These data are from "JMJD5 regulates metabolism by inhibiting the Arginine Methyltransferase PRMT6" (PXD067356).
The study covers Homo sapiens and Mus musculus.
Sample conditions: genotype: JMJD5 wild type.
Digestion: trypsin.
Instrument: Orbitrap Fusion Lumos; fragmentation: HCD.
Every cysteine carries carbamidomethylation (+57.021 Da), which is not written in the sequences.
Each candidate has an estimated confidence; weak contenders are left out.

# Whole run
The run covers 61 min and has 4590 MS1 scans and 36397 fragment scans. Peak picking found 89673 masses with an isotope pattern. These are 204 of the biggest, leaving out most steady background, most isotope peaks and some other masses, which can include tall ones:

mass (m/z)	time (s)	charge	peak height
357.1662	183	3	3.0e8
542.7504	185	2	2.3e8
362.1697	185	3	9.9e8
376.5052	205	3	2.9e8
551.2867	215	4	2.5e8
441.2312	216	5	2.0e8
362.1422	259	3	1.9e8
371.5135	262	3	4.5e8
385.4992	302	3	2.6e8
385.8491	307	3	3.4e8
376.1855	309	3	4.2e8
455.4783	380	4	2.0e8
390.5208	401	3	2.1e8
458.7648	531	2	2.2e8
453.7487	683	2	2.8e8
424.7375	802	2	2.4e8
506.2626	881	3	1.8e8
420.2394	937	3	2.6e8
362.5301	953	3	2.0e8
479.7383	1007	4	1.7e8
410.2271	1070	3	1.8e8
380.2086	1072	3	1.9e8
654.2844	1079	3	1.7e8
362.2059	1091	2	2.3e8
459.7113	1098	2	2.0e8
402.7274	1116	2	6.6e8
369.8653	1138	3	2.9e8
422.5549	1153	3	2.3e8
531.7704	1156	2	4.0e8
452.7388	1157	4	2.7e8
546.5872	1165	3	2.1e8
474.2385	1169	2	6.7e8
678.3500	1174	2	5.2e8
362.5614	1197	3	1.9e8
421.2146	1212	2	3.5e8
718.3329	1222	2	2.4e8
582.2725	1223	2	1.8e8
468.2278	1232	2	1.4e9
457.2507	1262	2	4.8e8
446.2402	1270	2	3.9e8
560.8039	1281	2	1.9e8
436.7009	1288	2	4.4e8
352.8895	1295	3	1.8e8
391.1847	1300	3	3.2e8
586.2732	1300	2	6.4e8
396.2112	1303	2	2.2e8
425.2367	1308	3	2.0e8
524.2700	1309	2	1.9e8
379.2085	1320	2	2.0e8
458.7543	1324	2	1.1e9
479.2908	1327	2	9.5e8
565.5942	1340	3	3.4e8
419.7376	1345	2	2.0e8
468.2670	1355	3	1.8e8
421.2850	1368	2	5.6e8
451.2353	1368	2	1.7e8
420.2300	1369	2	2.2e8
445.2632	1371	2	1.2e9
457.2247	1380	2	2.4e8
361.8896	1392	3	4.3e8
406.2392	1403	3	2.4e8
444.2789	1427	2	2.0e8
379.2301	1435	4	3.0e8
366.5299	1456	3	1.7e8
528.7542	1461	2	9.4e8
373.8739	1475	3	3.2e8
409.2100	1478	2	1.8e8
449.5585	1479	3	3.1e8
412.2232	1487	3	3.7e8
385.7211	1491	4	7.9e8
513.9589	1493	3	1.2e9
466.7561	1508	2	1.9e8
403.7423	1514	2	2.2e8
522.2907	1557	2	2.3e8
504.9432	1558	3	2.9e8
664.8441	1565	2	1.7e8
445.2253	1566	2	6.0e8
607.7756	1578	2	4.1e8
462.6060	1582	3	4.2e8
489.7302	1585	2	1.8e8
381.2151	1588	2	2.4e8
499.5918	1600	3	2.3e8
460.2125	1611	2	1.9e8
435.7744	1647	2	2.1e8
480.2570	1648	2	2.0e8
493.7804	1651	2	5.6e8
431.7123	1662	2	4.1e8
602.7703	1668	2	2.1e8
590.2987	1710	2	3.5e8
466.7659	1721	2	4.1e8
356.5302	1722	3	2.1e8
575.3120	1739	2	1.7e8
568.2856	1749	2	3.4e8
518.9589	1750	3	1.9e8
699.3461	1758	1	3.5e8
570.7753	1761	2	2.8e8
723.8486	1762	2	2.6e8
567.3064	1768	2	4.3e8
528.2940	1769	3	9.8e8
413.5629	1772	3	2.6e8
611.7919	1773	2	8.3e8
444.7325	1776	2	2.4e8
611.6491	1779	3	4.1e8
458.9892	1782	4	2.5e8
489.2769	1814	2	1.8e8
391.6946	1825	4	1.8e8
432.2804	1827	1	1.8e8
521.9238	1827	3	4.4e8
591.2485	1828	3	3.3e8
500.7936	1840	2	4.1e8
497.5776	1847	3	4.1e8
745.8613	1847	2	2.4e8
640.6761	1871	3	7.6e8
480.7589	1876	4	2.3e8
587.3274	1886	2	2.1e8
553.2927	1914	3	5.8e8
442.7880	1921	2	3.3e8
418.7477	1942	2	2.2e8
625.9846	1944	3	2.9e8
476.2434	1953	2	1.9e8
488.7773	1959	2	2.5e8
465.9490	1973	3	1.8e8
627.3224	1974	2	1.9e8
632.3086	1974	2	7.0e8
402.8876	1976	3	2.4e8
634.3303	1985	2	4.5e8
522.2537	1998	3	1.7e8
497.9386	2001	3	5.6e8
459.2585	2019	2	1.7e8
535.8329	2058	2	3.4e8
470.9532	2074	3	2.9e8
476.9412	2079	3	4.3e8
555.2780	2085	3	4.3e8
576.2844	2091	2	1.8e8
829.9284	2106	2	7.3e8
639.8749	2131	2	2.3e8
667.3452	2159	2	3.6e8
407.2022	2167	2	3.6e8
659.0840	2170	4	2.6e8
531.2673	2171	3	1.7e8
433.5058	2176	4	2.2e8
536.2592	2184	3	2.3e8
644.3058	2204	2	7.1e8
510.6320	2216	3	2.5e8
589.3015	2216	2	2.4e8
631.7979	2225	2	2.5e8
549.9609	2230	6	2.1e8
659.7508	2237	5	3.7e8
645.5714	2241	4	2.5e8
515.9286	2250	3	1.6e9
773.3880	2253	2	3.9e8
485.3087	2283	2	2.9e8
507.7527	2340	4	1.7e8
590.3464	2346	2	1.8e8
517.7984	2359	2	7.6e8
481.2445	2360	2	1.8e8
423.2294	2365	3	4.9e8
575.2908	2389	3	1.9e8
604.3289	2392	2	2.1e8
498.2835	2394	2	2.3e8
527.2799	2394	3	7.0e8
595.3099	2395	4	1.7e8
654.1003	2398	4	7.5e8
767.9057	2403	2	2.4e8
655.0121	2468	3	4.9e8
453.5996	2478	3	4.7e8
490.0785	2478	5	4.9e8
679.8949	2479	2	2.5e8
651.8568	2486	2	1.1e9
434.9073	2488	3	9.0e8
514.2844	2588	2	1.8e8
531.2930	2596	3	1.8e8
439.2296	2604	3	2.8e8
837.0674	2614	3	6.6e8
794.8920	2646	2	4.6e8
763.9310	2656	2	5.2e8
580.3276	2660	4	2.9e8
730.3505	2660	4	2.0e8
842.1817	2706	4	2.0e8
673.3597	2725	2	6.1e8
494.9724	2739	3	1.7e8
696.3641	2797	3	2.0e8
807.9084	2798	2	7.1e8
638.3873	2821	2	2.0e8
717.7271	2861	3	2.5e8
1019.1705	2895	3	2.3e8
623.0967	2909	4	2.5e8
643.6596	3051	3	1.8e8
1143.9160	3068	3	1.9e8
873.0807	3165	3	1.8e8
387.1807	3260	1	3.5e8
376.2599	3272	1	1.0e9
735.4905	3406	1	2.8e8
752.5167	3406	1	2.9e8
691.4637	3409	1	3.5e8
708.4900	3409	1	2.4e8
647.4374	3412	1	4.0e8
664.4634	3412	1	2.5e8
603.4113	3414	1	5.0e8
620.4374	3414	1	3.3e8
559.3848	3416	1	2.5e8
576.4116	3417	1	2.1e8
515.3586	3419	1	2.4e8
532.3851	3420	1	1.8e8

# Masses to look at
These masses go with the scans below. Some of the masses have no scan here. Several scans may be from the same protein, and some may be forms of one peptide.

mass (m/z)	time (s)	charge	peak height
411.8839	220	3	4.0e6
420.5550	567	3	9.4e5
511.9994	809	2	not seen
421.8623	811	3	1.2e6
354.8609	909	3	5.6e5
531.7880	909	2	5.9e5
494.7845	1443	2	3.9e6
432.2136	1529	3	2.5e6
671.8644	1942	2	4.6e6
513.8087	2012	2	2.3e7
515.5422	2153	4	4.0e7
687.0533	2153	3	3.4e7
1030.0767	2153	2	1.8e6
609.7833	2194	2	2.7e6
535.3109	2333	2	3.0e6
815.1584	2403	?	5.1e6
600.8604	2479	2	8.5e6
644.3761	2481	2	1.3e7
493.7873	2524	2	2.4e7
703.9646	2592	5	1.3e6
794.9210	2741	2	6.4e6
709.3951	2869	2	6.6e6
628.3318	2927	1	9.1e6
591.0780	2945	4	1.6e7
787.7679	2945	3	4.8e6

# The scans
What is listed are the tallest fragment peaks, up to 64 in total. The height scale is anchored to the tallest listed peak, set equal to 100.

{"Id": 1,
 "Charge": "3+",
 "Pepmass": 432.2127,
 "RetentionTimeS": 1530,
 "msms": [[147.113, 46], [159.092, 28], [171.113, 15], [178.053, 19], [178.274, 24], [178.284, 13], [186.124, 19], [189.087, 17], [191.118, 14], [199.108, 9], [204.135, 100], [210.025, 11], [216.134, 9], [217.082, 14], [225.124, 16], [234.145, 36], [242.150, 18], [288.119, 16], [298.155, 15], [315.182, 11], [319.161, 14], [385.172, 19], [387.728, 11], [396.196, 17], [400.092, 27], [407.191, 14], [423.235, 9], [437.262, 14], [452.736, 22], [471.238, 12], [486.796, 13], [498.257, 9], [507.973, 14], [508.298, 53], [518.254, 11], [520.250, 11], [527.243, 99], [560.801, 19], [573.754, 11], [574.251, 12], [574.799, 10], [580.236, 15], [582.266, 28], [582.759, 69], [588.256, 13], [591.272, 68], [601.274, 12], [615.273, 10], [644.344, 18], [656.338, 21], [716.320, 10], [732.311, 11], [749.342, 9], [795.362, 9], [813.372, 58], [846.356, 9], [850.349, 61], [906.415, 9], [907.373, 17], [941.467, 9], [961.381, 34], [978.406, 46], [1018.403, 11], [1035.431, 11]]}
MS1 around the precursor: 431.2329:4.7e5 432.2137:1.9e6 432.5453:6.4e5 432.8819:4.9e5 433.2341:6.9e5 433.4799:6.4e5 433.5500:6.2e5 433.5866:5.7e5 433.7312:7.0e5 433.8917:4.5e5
Best hit: IQFDRAMNDGK
Estimated confidence: high, 99%
Other possibilities: -
Protein: Anaphase-promoting complex subunit 5 (ANAPC5, Q9UJX4)
Interpreted peaks: y1 +K at 147.113, y2 +G at 204.135, y3 +D at 319.161, y7++ at 396.196, y8 +D at 906.415, y9++ +F at 527.243, y10++ +Q at 591.272, b2 +IQ at 242.150, y2-H2O at 186.124, y10-H2O++ at 582.266, y10-NH3++ at 582.759, b2-NH3 at 225.124

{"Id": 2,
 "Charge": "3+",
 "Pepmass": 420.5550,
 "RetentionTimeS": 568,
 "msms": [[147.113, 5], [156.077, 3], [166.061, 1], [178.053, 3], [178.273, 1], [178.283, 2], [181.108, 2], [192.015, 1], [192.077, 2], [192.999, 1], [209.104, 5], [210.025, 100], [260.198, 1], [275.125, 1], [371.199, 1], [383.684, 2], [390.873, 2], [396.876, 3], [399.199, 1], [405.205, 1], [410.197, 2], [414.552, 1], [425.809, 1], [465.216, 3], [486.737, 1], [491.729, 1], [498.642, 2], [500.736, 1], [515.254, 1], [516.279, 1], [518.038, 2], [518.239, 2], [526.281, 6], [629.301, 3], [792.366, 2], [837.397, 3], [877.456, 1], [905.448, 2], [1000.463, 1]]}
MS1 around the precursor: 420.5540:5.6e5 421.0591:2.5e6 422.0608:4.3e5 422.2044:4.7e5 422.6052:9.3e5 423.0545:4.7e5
Best hit: AHTRNQEYLK
Estimated confidence: fairly high, 90%
Other possibilities: -
Protein: Centrosomal protein kizuna (KIZ, Q2M2Z5)
Interpreted peaks: y1 +K at 147.113, y2 +L at 260.198, y8++ at 526.281, y9+++ +H at 396.876, b2 +AH at 209.104, b7 at 837.397, b8 +Y at 1000.463, b8++ at 500.736, b7-H2O++ at 410.197, b8-H2O++ at 491.729, a2 at 181.108, p-H2O+++ at 414.552

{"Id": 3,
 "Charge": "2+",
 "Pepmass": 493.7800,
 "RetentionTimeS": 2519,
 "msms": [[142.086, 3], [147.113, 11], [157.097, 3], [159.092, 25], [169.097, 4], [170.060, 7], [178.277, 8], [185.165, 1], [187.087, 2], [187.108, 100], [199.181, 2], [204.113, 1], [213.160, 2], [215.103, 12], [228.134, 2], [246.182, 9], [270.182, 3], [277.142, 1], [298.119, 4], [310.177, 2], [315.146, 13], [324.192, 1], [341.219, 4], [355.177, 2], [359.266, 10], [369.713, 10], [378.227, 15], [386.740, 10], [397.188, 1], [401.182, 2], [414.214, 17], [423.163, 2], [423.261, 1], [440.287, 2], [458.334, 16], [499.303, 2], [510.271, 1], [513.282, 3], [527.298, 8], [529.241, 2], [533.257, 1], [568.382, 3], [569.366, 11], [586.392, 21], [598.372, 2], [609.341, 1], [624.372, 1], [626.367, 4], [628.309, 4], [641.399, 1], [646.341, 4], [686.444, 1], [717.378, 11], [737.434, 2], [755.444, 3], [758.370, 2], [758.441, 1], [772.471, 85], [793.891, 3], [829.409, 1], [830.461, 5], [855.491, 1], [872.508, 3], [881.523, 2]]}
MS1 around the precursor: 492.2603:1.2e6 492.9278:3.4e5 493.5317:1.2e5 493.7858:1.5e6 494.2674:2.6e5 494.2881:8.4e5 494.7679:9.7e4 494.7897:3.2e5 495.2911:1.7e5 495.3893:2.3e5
Best hit: (carb)-LLALQEEK
Estimated confidence: low, 40%
Other possibilities: something unlisted (low, 60%)
Protein: G protein pathway suppressor 2 (GPS2, Q13227), if the peptide is right
Interpreted peaks: y1 +K at 147.113, y4 +QEE at 533.257, y5 +L at 646.341, y6 +A at 717.378, y7 +L at 830.461, b1 +(carb)-L at 157.097, b2 +L at 270.182, b3 +A at 341.219

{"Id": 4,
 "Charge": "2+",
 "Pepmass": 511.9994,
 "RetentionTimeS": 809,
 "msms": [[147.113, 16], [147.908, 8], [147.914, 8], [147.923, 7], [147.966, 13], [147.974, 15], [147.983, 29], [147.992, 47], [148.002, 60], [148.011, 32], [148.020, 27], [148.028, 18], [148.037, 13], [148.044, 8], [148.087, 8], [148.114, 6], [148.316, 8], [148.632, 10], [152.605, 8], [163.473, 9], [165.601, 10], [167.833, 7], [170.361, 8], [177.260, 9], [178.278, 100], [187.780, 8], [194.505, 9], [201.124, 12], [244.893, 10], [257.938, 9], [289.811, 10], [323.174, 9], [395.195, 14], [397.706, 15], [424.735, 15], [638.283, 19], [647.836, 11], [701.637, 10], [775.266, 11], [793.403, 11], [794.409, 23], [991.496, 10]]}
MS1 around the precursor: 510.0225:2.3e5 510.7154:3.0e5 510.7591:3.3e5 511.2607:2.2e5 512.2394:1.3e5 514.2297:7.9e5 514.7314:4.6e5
Best hit: unknown

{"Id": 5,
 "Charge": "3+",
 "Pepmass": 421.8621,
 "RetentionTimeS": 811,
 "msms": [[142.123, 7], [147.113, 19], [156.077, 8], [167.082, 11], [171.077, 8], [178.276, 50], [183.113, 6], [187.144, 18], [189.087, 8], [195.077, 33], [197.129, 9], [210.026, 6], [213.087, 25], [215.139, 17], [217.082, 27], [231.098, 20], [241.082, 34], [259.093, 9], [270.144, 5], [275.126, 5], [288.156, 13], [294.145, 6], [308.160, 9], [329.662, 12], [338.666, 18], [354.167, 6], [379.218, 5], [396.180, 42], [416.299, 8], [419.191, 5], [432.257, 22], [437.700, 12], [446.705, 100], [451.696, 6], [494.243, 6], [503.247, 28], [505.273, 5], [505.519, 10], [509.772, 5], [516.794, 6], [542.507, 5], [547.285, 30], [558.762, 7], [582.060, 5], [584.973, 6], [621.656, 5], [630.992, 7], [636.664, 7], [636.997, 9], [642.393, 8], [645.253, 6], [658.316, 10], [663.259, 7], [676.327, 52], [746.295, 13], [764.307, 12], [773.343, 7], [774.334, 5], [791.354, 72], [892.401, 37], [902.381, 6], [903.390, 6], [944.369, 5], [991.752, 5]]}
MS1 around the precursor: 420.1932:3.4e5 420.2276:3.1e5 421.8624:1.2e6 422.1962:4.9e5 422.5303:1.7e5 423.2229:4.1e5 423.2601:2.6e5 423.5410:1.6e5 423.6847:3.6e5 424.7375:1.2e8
Best hit: EELTDEDREK
Estimated confidence: high, 99%
Other possibilities: -
Protein: Centrosomal protein kizuna (KIZ, Q2M2Z5)
Interpreted peaks: y1 +K at 147.113, y3 +RE at 432.257, y4 +D at 547.285, y5 +E at 676.327, y5++ at 338.666, y6 +D at 791.354, y6++ at 396.180, y7 +T at 892.401, y7++ at 446.705, y8++ +L at 503.247, b2 +EE at 259.093, y5-H2O at 658.316, y5-H2O++ at 329.662, y6-H2O at 773.343, y6-NH3 at 774.334, y7-H2O++ at 437.700, y8-H2O++ at 494.243, y9-H2O++ at 558.762, b2-H2O at 241.082, b3-H2O at 354.167, a2 at 231.098, internal LT-CO at 187.144, internal TD-CO at 189.087, internal LT-H2O at 197.129, internal LT at 215.139, internal TD at 217.082

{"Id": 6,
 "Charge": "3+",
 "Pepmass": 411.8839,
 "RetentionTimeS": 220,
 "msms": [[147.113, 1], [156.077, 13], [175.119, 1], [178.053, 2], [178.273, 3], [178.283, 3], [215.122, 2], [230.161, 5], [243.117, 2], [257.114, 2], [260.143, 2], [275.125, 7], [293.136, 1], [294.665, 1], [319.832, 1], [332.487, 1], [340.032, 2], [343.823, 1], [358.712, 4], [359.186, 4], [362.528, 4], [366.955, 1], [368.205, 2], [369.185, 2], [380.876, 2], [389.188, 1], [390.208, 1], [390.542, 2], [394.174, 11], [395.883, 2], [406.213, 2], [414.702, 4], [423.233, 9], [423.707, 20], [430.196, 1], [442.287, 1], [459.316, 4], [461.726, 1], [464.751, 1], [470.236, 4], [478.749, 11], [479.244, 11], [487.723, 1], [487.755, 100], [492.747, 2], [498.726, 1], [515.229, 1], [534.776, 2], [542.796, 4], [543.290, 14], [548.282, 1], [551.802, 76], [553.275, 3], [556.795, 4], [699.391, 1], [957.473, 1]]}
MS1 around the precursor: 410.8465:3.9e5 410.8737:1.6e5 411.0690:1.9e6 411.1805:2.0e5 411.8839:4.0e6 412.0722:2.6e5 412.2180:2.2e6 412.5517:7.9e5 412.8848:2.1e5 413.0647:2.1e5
Best hit: MKEEQERRK
Estimated confidence: high, 99%
Other possibilities: -
Protein: G protein pathway suppressor 2 (GPS2, Q13227)
Interpreted peaks: y1 +K at 147.113, y3 +RR at 459.316, y3++ at 230.161, y5++ +QE at 358.712, y6++ +E at 423.233, y7++ +E at 487.755, y8++ +K at 551.802, y8+++ at 368.205, b2 +MK at 260.143, b3 +E at 389.188, y3-NH3 at 442.287, y5-NH3 at 699.391, y7-NH3 at 957.473, y7-H2O++ at 478.749, y7-NH3++ at 479.244, y8-H2O++ at 542.796, y8-NH3++ at 543.290, b2-NH3 at 243.117, p-NH3+++ at 406.213

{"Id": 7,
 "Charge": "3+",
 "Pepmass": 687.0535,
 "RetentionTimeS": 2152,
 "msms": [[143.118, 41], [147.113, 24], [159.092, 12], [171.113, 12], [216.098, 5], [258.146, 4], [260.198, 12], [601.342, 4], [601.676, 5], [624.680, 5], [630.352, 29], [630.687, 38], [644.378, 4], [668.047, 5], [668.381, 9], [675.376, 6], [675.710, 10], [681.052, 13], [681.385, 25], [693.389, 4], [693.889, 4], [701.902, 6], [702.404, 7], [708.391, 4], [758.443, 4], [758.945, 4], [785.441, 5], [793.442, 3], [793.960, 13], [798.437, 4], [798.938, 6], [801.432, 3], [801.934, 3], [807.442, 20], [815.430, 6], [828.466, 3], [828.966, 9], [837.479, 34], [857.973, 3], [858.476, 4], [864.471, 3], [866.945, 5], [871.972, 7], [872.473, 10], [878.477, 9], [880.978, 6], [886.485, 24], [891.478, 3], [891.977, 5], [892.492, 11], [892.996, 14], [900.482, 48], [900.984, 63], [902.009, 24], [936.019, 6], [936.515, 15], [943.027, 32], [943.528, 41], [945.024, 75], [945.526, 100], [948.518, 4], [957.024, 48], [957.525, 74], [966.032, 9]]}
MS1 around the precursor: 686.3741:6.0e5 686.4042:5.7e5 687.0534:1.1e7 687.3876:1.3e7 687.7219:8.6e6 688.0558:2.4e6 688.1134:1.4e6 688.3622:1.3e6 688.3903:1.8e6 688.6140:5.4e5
Best hit: GLSQSALPYRRSVPTWLK
Estimated confidence: high, 99%
Other possibilities: -
Protein: Small ribosomal subunit protein uS15 (RPS13, P62277)
Interpreted peaks: y1 +K at 147.113, y2 +L at 260.198, y5 +PTW at 644.378, y11++ at 701.902, y12++ +L at 758.443, y13++ +A at 793.960, y14++ +S at 837.479, y15+++ +Q at 601.342, y16++ +S at 945.024, y16+++ at 630.352, y17+++ +L at 668.047, b2 +GL at 171.113, b3 +S at 258.146, b13++ at 708.391, b15++ +PT at 807.442, b16++ +W at 900.482, b17++ +L at 957.024, y11-NH3++ at 693.389, y14-H2O++ at 828.466, y14-NH3++ at 828.966, y15-NH3++ at 892.996, y16-H2O++ at 936.019, y16-NH3++ at 936.515, b15-H2O++ at 798.437, b16-H2O++ at 891.478, b16-NH3++ at 891.977, b17-NH3++ at 948.518, a2 at 143.118, p-H2O+++ at 681.052, p-NH3+++ at 681.385, internal SQ at 216.098, W immonium at 159.092, y15+++ 13C at 601.676, y16+++ 13C at 630.687, y17+++ 13C at 668.381, y11-NH3++ 13C at 693.889, y11++ 13C at 702.404, y12++ 13C at 758.945, b15-H2O++ 13C at 798.938, b16++ 13C at 900.984, y16++ 13C at 945.526, b17++ 13C at 957.525

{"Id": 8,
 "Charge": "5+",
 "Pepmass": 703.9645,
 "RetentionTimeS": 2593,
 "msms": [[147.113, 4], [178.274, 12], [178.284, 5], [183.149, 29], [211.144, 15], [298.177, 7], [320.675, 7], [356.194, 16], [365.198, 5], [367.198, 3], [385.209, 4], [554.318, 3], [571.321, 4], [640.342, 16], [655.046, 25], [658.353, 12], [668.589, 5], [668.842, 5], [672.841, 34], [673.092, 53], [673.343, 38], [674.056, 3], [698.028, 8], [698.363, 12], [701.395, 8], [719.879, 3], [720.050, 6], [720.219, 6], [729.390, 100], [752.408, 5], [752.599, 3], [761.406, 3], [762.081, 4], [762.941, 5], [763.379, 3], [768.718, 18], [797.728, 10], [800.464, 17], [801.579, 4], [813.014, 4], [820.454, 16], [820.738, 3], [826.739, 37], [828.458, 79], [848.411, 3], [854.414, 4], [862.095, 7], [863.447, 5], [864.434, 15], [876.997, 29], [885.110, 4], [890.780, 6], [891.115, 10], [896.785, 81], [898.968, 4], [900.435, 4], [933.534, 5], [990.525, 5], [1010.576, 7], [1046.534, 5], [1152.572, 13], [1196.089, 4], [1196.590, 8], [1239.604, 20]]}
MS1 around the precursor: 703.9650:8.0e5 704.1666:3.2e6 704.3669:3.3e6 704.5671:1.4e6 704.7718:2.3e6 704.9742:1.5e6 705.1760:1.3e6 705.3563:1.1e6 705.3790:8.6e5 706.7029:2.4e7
Best hit: (ac)-SRTLASAVPLSSPDYYERLGQLQHGLRDSEK
Estimated confidence: fairly high, 90%
Other possibilities: -
Protein: Centrosomal protein kizuna (KIZ, Q2M2Z5)
Interpreted peaks: y1 +K at 147.113, y17++ at 1046.534, y17+++ at 698.028, y19++ +PD at 1152.572, y19+++ at 768.718, y20++ +S at 1196.089, y20+++ at 797.728, y21++ +S at 1239.604, y21+++ at 826.739, y22+++ +L at 864.434, y23+++ +P at 896.785, b5 at 571.321, b6 +S at 658.353, b7 +A at 729.390, b7++ at 365.198, b8 +V at 828.458, b6-H2O at 640.342, b6-H2O++ at 320.675, b7-H2O++ at 356.194, a7 at 701.395, a8 at 800.464, internal PL-CO at 183.149, internal PL at 211.144, internal PLS at 298.177, internal PLSS at 385.209, y17+++ 13C at 698.363, y20++ 13C at 1196.590

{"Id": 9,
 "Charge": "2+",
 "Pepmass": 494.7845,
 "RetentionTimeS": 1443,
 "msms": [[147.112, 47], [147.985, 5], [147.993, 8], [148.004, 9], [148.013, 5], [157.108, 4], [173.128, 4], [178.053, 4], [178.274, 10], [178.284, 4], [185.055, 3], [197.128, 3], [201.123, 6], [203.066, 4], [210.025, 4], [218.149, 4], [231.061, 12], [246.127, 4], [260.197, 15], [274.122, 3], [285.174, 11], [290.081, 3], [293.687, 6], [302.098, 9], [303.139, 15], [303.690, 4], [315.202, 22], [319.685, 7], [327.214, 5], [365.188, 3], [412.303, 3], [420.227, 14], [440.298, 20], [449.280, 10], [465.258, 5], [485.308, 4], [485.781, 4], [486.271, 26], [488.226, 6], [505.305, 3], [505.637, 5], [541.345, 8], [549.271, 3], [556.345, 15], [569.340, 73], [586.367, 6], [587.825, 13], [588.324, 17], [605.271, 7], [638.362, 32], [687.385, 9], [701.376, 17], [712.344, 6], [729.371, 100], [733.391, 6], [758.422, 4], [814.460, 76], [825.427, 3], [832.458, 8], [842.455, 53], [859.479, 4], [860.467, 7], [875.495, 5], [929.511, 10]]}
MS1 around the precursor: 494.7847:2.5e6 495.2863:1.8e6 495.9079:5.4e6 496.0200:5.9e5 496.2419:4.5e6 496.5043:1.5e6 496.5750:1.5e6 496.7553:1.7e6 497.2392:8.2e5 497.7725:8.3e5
Best hit: RVALECIK
Estimated confidence: high, 99%
Other possibilities: -
Protein: Golgi-specific brefeldin A-resistance guanine nucleotide exchange factor 1 (GBF1, Q92538)
Interpreted peaks: y1 +K at 147.112, y2 +I at 260.197, y3 +C at 420.227, y4 +E at 549.271, y6 +AL at 733.391, y7 +V at 832.458, b3 +RVA at 327.214, b4 +L at 440.298, b5 +E at 569.340, b5++ at 285.174, b6 +C at 729.371, b6++ at 365.188, b7 +I at 842.455, b6-NH3 at 712.344, b7-NH3 at 825.427, a4 at 412.303, a5 at 541.345, a6 at 701.376, a7 at 814.460, p-H2O++ at 485.781, p-NH3++ at 486.271, internal CI-CO at 246.127, internal CI at 274.122, internal EC at 290.081

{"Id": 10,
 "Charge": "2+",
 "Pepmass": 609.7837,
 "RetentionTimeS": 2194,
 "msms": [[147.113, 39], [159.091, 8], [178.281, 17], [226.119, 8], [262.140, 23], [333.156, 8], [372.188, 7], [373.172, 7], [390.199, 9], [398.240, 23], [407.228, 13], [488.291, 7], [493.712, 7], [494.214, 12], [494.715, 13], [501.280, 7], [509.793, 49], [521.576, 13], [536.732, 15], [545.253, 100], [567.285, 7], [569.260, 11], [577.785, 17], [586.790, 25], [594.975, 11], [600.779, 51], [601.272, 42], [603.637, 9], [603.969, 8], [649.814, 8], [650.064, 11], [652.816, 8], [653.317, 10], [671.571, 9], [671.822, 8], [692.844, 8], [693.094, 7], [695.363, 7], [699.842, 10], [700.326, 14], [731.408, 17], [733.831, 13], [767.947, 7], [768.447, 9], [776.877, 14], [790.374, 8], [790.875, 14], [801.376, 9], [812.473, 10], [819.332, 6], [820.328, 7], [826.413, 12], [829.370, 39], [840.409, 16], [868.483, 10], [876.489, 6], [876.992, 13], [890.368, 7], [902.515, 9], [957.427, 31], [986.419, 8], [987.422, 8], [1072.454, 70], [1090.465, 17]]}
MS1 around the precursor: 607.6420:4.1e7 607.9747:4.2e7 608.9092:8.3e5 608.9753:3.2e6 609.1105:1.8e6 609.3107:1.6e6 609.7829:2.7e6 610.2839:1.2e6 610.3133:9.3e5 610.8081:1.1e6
Best hit: DKQQAEENEK
Estimated confidence: medium, 75%
Other possibilities: something unlisted (very low, 25%)
Protein: Raftlin (RFTN1, Q14699), if the peptide is right
Interpreted peaks: y1 +K at 147.113, y3 +NE at 390.199, b3 +DKQ at 372.188, b6 +QAE at 700.326, b7 +E at 829.370, b9 +NE at 1072.454, b9++ at 536.732, y3-NH3 at 373.172, y8-H2O at 957.427, b2-H2O at 226.119, a7 at 801.376, p-H2O++ at 600.779, p-NH3++ at 601.272

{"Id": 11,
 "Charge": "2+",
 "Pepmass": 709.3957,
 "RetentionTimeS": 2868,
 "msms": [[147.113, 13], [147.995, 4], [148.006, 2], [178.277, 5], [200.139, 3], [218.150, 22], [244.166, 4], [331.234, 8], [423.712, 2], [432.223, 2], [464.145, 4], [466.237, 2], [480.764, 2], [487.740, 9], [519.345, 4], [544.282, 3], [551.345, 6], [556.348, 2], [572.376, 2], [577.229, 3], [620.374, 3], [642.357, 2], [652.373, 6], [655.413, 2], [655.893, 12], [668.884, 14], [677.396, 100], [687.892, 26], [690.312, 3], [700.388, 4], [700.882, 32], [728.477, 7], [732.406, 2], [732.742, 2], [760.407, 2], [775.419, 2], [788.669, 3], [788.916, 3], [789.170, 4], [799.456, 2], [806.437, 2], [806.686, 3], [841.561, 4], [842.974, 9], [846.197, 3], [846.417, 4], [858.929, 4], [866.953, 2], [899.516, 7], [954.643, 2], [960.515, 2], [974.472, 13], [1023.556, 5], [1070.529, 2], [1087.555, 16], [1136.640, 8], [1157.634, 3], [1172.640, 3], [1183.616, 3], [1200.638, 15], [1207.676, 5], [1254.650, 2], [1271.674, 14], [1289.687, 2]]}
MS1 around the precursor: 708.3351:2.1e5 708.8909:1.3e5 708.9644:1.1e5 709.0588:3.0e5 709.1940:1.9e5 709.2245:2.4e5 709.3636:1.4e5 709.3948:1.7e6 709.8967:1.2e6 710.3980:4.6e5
Best hit: (carb)-ASDM(ox)LIRQLLAK
Estimated confidence: fairly high, 90%
Other possibilities: -
Protein: RNA-binding protein 25 (RBM25, P49756)
Interpreted peaks: y1 +K at 147.113, y2 +A at 218.150, y3 +L at 331.234, y5 +QL at 572.376, y6 +R at 728.477, y7 +I at 841.561, y8 +L at 954.643, y9++ +M(ox) at 551.345, y11++ +SD at 652.373, b4 at 464.145, b5 +L at 577.229, b6 +I at 690.312, b7 +R at 846.417, b7++ at 423.712, b8 +Q at 974.472, b8++ at 487.740, b9 +L at 1087.555, b9++ at 544.282, b10 +L at 1200.638, b11 +A at 1271.674, y2-H2O at 200.139, y9-CH4SO++ at 519.345, y11-CH4SO++ at 620.374, b9-CH4SO at 1023.556, b9-NH3 at 1070.529, b10-CH4SO at 1136.640, b10-NH3 at 1183.616, b11-CH4SO at 1207.676, b11-NH3 at 1254.650, a10 at 1172.640, p-CH4SO++ at 677.396, p-H2O++ at 700.388, p-NH3++ at 700.882

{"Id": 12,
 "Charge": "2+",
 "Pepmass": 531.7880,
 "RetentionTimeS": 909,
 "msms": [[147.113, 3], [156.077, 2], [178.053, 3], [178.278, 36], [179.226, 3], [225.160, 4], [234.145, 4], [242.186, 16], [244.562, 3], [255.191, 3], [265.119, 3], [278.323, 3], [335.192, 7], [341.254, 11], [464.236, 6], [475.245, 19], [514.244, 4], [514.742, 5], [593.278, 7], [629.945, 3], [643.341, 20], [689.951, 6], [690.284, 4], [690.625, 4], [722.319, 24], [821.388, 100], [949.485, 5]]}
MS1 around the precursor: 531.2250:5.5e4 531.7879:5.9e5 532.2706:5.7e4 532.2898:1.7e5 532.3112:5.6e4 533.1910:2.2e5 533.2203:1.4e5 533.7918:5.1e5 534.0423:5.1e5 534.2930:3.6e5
Best hit: LKVEEETSK
Estimated confidence: high, 99%
Other possibilities: -
Protein: S1 RNA-binding domain-containing protein 1 (SRBD1, Q8N5C6)
Interpreted peaks: y1 +K at 147.113, y2 +S at 234.145, y3 +T at 335.192, y4 +E at 464.236, y5 +E at 593.278, y6 +E at 722.319, y7 +V at 821.388, y8 +K at 949.485, y8++ at 475.245, b2 +LK at 242.186, b3 +V at 341.254, b2-NH3 at 225.160

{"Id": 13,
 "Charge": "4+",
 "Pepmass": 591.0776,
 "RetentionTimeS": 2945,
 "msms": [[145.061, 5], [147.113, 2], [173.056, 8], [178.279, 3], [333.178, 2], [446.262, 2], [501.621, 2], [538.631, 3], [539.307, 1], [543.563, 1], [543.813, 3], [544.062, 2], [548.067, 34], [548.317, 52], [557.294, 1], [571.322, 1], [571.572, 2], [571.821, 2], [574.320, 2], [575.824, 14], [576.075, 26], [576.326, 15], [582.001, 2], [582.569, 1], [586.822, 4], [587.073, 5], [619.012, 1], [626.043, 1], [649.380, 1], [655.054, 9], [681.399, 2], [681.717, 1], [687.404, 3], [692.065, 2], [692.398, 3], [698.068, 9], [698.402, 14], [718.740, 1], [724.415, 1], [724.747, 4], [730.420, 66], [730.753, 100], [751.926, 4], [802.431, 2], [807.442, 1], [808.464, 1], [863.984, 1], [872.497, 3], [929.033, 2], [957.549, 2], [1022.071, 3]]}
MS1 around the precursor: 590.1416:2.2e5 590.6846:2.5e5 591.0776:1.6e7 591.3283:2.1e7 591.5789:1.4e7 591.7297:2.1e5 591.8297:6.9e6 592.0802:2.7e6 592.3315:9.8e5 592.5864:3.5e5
Best hit: (carb)-EPESTLRALRLLHDLQIGEK
Estimated confidence: fairly high, 85%
Other possibilities: something unlisted (very low, 15%)
Protein: RNA-binding protein 25 (RBM25, P49756)
Interpreted peaks: y1 +K at 147.113, y3 +GE at 333.178, y4 +I at 446.262, y5 +Q at 574.320, y6 +L at 687.404, y7 +D at 802.431, y16+++ at 626.043, y17+++ +S at 655.054, y18+++ +E at 698.068, y19+++ +P at 730.420, y19++++ at 548.067, b1 +(carb)-E at 173.056, y5-NH3 at 557.294, a1 at 145.061, p-NH3++++ at 586.822, y19++++ 13C at 548.317, p-NH3++++ 13C at 587.073, y18+++ 13C at 698.402, y19+++ 13C at 730.753

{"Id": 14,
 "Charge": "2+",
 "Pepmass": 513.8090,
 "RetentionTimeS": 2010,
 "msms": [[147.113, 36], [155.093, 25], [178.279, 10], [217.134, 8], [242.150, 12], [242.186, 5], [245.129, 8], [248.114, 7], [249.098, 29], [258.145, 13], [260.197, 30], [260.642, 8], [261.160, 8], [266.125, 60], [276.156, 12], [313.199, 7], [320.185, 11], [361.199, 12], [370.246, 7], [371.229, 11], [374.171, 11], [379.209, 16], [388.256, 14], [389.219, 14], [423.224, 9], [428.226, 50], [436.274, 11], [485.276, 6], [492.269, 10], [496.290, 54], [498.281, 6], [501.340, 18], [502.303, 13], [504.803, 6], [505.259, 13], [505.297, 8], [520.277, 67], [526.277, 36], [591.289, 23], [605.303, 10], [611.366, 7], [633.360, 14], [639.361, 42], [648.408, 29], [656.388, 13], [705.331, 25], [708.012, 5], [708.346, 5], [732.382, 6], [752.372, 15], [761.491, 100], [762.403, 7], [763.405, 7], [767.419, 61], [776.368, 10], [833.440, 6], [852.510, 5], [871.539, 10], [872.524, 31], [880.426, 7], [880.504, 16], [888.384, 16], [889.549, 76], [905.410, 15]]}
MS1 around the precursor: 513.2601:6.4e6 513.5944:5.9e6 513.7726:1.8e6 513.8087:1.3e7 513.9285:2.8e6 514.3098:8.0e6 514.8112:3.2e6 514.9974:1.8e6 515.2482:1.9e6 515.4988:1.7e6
Best hit: HQLFLQLK
Estimated confidence: high, 99%
Other possibilities: -
Protein: G protein pathway suppressor 2 (GPS2, Q13227)
Interpreted peaks: y1 +K at 147.113, y2 +L at 260.197, y3 +Q at 388.256, y4 +L at 501.340, y5 +F at 648.408, y6 +L at 761.491, y7 +Q at 889.549, b2 +HQ at 266.125, b3 +L at 379.209, b4 +F at 526.277, b5 +L at 639.361, b5++ at 320.185, b6 +Q at 767.419, b7 +L at 880.504, y2-H2O at 242.186, y3-H2O at 370.246, y3-NH3 at 371.229, y7-NH3 at 872.524, b2-H2O at 248.114, b2-NH3 at 249.098, b3-H2O at 361.199, a4 at 498.281, a5 at 611.366, a7 at 852.510, p-H2O++ at 504.803, p-NH3++ at 505.297, internal QL at 242.150, internal LF at 261.160, internal QLF at 389.219, internal QLFL at 502.303
Likely also present: RGVDYNAEIPFEK, 3+, precursor 513.26. Ions: y2 at 276.156, b3 at 313.199, y3 at 423.224, b4 at 428.226, y4 at 520.277, b5 at 591.289, y5 at 633.360, b6 at 705.331, y6 at 762.403, b7 at 776.368, y7 at 833.440, b8 at 905.410

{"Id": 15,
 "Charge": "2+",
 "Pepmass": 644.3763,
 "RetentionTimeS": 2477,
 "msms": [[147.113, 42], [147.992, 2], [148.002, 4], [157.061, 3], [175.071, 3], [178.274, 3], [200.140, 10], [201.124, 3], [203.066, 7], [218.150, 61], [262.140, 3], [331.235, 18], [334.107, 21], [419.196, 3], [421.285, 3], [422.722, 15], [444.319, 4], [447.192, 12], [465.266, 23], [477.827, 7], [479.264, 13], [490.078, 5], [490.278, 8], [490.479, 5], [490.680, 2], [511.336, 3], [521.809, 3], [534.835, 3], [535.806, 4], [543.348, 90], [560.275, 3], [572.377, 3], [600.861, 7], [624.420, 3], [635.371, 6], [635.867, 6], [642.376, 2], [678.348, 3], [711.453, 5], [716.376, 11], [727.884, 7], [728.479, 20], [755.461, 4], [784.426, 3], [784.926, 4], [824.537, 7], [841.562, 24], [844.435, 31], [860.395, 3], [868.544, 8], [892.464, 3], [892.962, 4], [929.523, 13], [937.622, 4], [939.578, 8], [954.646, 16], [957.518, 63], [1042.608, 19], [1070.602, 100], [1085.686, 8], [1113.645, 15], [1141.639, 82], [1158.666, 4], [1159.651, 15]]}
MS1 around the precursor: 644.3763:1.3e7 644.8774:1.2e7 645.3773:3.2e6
Relative to scan 11, the neutral mass is about 130.04 Da lighter. The peaks in common include that scan's y1, y2, y3, y5, y6, y7 and y8. Moved by the same mass: scan 11's b4 to 334.107 (b3 here), b5 to 447.192 (b4 here), b6 to 560.275 (b5 here), b7 to 716.376 (b6 here), b8 to 844.435 (b7 here).
Best hit: SDMLIRQLLAK
Estimated confidence: high, 99%
Other possibilities: -
Protein: RNA-binding protein 25 (RBM25, P49756)
Interpreted peaks: y1 +K at 147.113, y2 +A at 218.150, y3 +L at 331.235, y4 +L at 444.319, y5 +Q at 572.377, y6 +R at 728.479, y7 +I at 841.562, y7++ at 421.285, y8 +L at 954.646, y8++ at 477.827, y9 +M at 1085.686, y9++ at 543.348, y10++ +D at 600.861, b2 +SD at 203.066, b3 +M at 334.107, b4 +L at 447.192, b5 +I at 560.275, b6 +R at 716.376, b7 +Q at 844.435, b7++ at 422.722, b8 +L at 957.518, b8++ at 479.264, b9 +L at 1070.602, b9++ at 535.806, b10 +A at 1141.639, y2-H2O at 200.140, y2-NH3 at 201.124, y6-NH3 at 711.453, y7-NH3 at 824.537, y8-NH3 at 937.622, y9-NH3++ at 534.835, a2 at 175.071, a4 at 419.196, a8 at 929.523, a9 at 1042.608, a10 at 1113.645, p-H2O++ at 635.371, p-NH3++ at 635.867, internal LIRQ at 511.336

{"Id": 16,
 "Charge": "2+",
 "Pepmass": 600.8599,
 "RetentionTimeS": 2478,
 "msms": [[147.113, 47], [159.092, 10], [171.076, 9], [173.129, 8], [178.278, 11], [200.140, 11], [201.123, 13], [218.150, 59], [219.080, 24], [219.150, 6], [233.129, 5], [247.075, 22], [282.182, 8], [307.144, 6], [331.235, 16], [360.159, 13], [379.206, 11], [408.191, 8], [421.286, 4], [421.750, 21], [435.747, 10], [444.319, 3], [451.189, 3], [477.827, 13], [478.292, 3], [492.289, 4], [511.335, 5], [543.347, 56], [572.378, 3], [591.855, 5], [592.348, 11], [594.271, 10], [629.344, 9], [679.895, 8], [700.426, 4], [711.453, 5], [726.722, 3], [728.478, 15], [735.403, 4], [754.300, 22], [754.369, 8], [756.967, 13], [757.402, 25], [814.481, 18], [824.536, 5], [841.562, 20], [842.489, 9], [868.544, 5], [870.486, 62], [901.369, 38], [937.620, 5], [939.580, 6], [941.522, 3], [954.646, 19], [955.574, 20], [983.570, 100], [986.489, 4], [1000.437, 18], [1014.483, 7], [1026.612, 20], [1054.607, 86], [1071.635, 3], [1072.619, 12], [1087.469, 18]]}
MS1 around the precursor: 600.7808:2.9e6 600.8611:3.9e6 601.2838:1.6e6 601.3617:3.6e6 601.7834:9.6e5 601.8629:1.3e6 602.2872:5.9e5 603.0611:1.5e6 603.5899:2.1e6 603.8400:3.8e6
Compared with scan 15, this peptide measures about 87.03 Da lighter. The two peak together, so the shorter may have broken off the longer in the ion source. Shared peaks include scan 15's y4, y5, y6, y7, y7++, y8, y8++ and y9++. Moved by the same mass, divided by the ion's charge: scan 15's b3 to 247.075 (b2 here), b4 to 360.159 (b3 here), b6 to 629.344 (b5 here), b7 to 757.402 (b6 here), b7++ to 379.206 (b6++ here).
Best hit: DMLIRQLLAK
Estimated confidence: high, 99%
Other possibilities: -
Protein: RNA-binding protein 25 (RBM25, P49756)
Interpreted peaks: y1 +K at 147.113, y2 +A at 218.150, y3 +L at 331.235, y4 +L at 444.319, y5 +Q at 572.378, y6 +R at 728.478, y7 +I at 841.562, y7++ at 421.286, y8 +L at 954.646, y8++ at 477.827, y9++ +M at 543.347, b2 +DM at 247.075, b3 +L at 360.159, b5 +IR at 629.344, b6 +Q at 757.402, b6++ at 379.206, b7 +L at 870.486, b7++ at 435.747, b8 +L at 983.570, b8++ at 492.289, b9 +A at 1054.607, y2-H2O at 200.140, y2-NH3 at 201.123, y6-NH3 at 711.453, y7-NH3 at 824.536, y8-NH3 at 937.620, a2 at 219.080, a7 at 842.489, a8 at 955.574, a9 at 1026.612, p-H2O++ at 591.855, p-NH3++ at 592.348, internal LIRQ at 511.335

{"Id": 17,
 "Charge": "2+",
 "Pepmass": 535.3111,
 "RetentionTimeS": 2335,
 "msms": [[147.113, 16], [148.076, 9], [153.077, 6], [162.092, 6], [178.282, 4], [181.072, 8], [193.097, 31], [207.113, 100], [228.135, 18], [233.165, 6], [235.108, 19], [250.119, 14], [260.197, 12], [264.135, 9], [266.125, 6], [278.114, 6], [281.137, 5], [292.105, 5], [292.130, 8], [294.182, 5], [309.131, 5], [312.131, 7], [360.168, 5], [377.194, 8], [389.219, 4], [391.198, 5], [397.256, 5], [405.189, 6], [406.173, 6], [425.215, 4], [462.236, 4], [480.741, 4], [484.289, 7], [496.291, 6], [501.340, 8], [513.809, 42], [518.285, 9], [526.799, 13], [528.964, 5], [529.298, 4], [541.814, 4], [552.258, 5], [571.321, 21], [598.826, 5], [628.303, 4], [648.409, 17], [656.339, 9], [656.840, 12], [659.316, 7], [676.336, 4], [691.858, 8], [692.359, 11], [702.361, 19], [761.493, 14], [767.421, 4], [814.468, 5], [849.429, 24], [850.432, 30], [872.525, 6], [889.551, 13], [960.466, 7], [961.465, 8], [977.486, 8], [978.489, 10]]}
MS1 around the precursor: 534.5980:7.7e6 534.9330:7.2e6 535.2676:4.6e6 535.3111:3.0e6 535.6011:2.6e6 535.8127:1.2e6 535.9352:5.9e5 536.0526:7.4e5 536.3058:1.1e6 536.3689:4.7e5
Against scan 14, this peptide measures about 43.00 Da heavier. Shared peaks include scan 14's y1, y2, y4, y5, y6 and y7. Shifted by that mass: scan 14's b2 to 309.131.
Best hit: (carb)-HQLFLQLK
Estimated confidence: fairly high, 90%
Other possibilities: -
Protein: G protein pathway suppressor 2 (GPS2, Q13227)
Interpreted peaks: y1 +K at 147.113, y2 +L at 260.197, y4 +LQ at 501.340, y5 +F at 648.409, y6 +L at 761.493, y7 +Q at 889.551, b1 +(carb)-H at 181.072, b2 +Q at 309.131, y7-NH3 at 872.525, b2-NH3 at 292.105, b3-NH3 at 405.189, b4-NH3 at 552.258, a1 at 153.077, a2 at 281.137, p-NH3++ at 526.799

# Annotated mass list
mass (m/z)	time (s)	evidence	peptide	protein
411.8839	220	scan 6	MKEEQERRK	GPS2
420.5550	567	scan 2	AHTRNQEYLK	KIZ
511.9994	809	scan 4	unknown	-
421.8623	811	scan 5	EELTDEDREK	KIZ
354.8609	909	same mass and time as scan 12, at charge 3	LKVEEETSK	SRBD1
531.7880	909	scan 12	LKVEEETSK	SRBD1
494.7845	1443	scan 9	RVALECIK	GBF1
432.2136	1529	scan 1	IQFDRAMNDGK	ANAPC5
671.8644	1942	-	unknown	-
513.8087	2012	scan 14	HQLFLQLK	GPS2
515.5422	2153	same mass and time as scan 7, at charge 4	GLSQSALPYRRSVPTWLK	RPS13
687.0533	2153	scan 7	GLSQSALPYRRSVPTWLK	RPS13
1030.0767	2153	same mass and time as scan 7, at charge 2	GLSQSALPYRRSVPTWLK	RPS13
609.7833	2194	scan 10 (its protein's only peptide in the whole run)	DKQQAEENEK (uncertain)	RFTN1, if the peptide is right (rests on one peptide)
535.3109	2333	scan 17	(carb)-HQLFLQLK	GPS2
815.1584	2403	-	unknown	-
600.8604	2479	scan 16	DMLIRQLLAK	RBM25
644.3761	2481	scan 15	SDMLIRQLLAK	RBM25
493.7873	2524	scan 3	(carb)-LLALQEEK (only a guess)	GPS2, if the peptide is right
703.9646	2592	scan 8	(ac)-SRTLASAVPLSSPDYYERLGQLQHGLRDSEK	KIZ
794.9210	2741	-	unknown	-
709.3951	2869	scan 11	(carb)-ASDM(ox)LIRQLLAK	RBM25
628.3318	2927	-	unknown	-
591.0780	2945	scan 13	(carb)-EPESTLRALRLLHDLQIGEK	RBM25
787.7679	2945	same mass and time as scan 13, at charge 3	(carb)-EPESTLRALRLLHDLQIGEK	RBM25

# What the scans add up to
- Scans 2, 5 and 8: 3 peptides of Centrosomal protein kizuna (KIZ, Q2M2Z5). These scans cover residues 2-32, 73-82 and 126-135 of its 673 residues.
- Scans 6, 14 and 17: 2 peptides of G protein pathway suppressor 2 (GPS2, Q13227). These scans cover residues 44-52 and 84-91 of its 327 residues. Scan 3 may belong here too.
- Scans 11, 13, 15 and 16: 4 peptides of RNA-binding protein 25 (RBM25, P49756). These scans cover residues 98-109 and 136-155 of its 843 residues.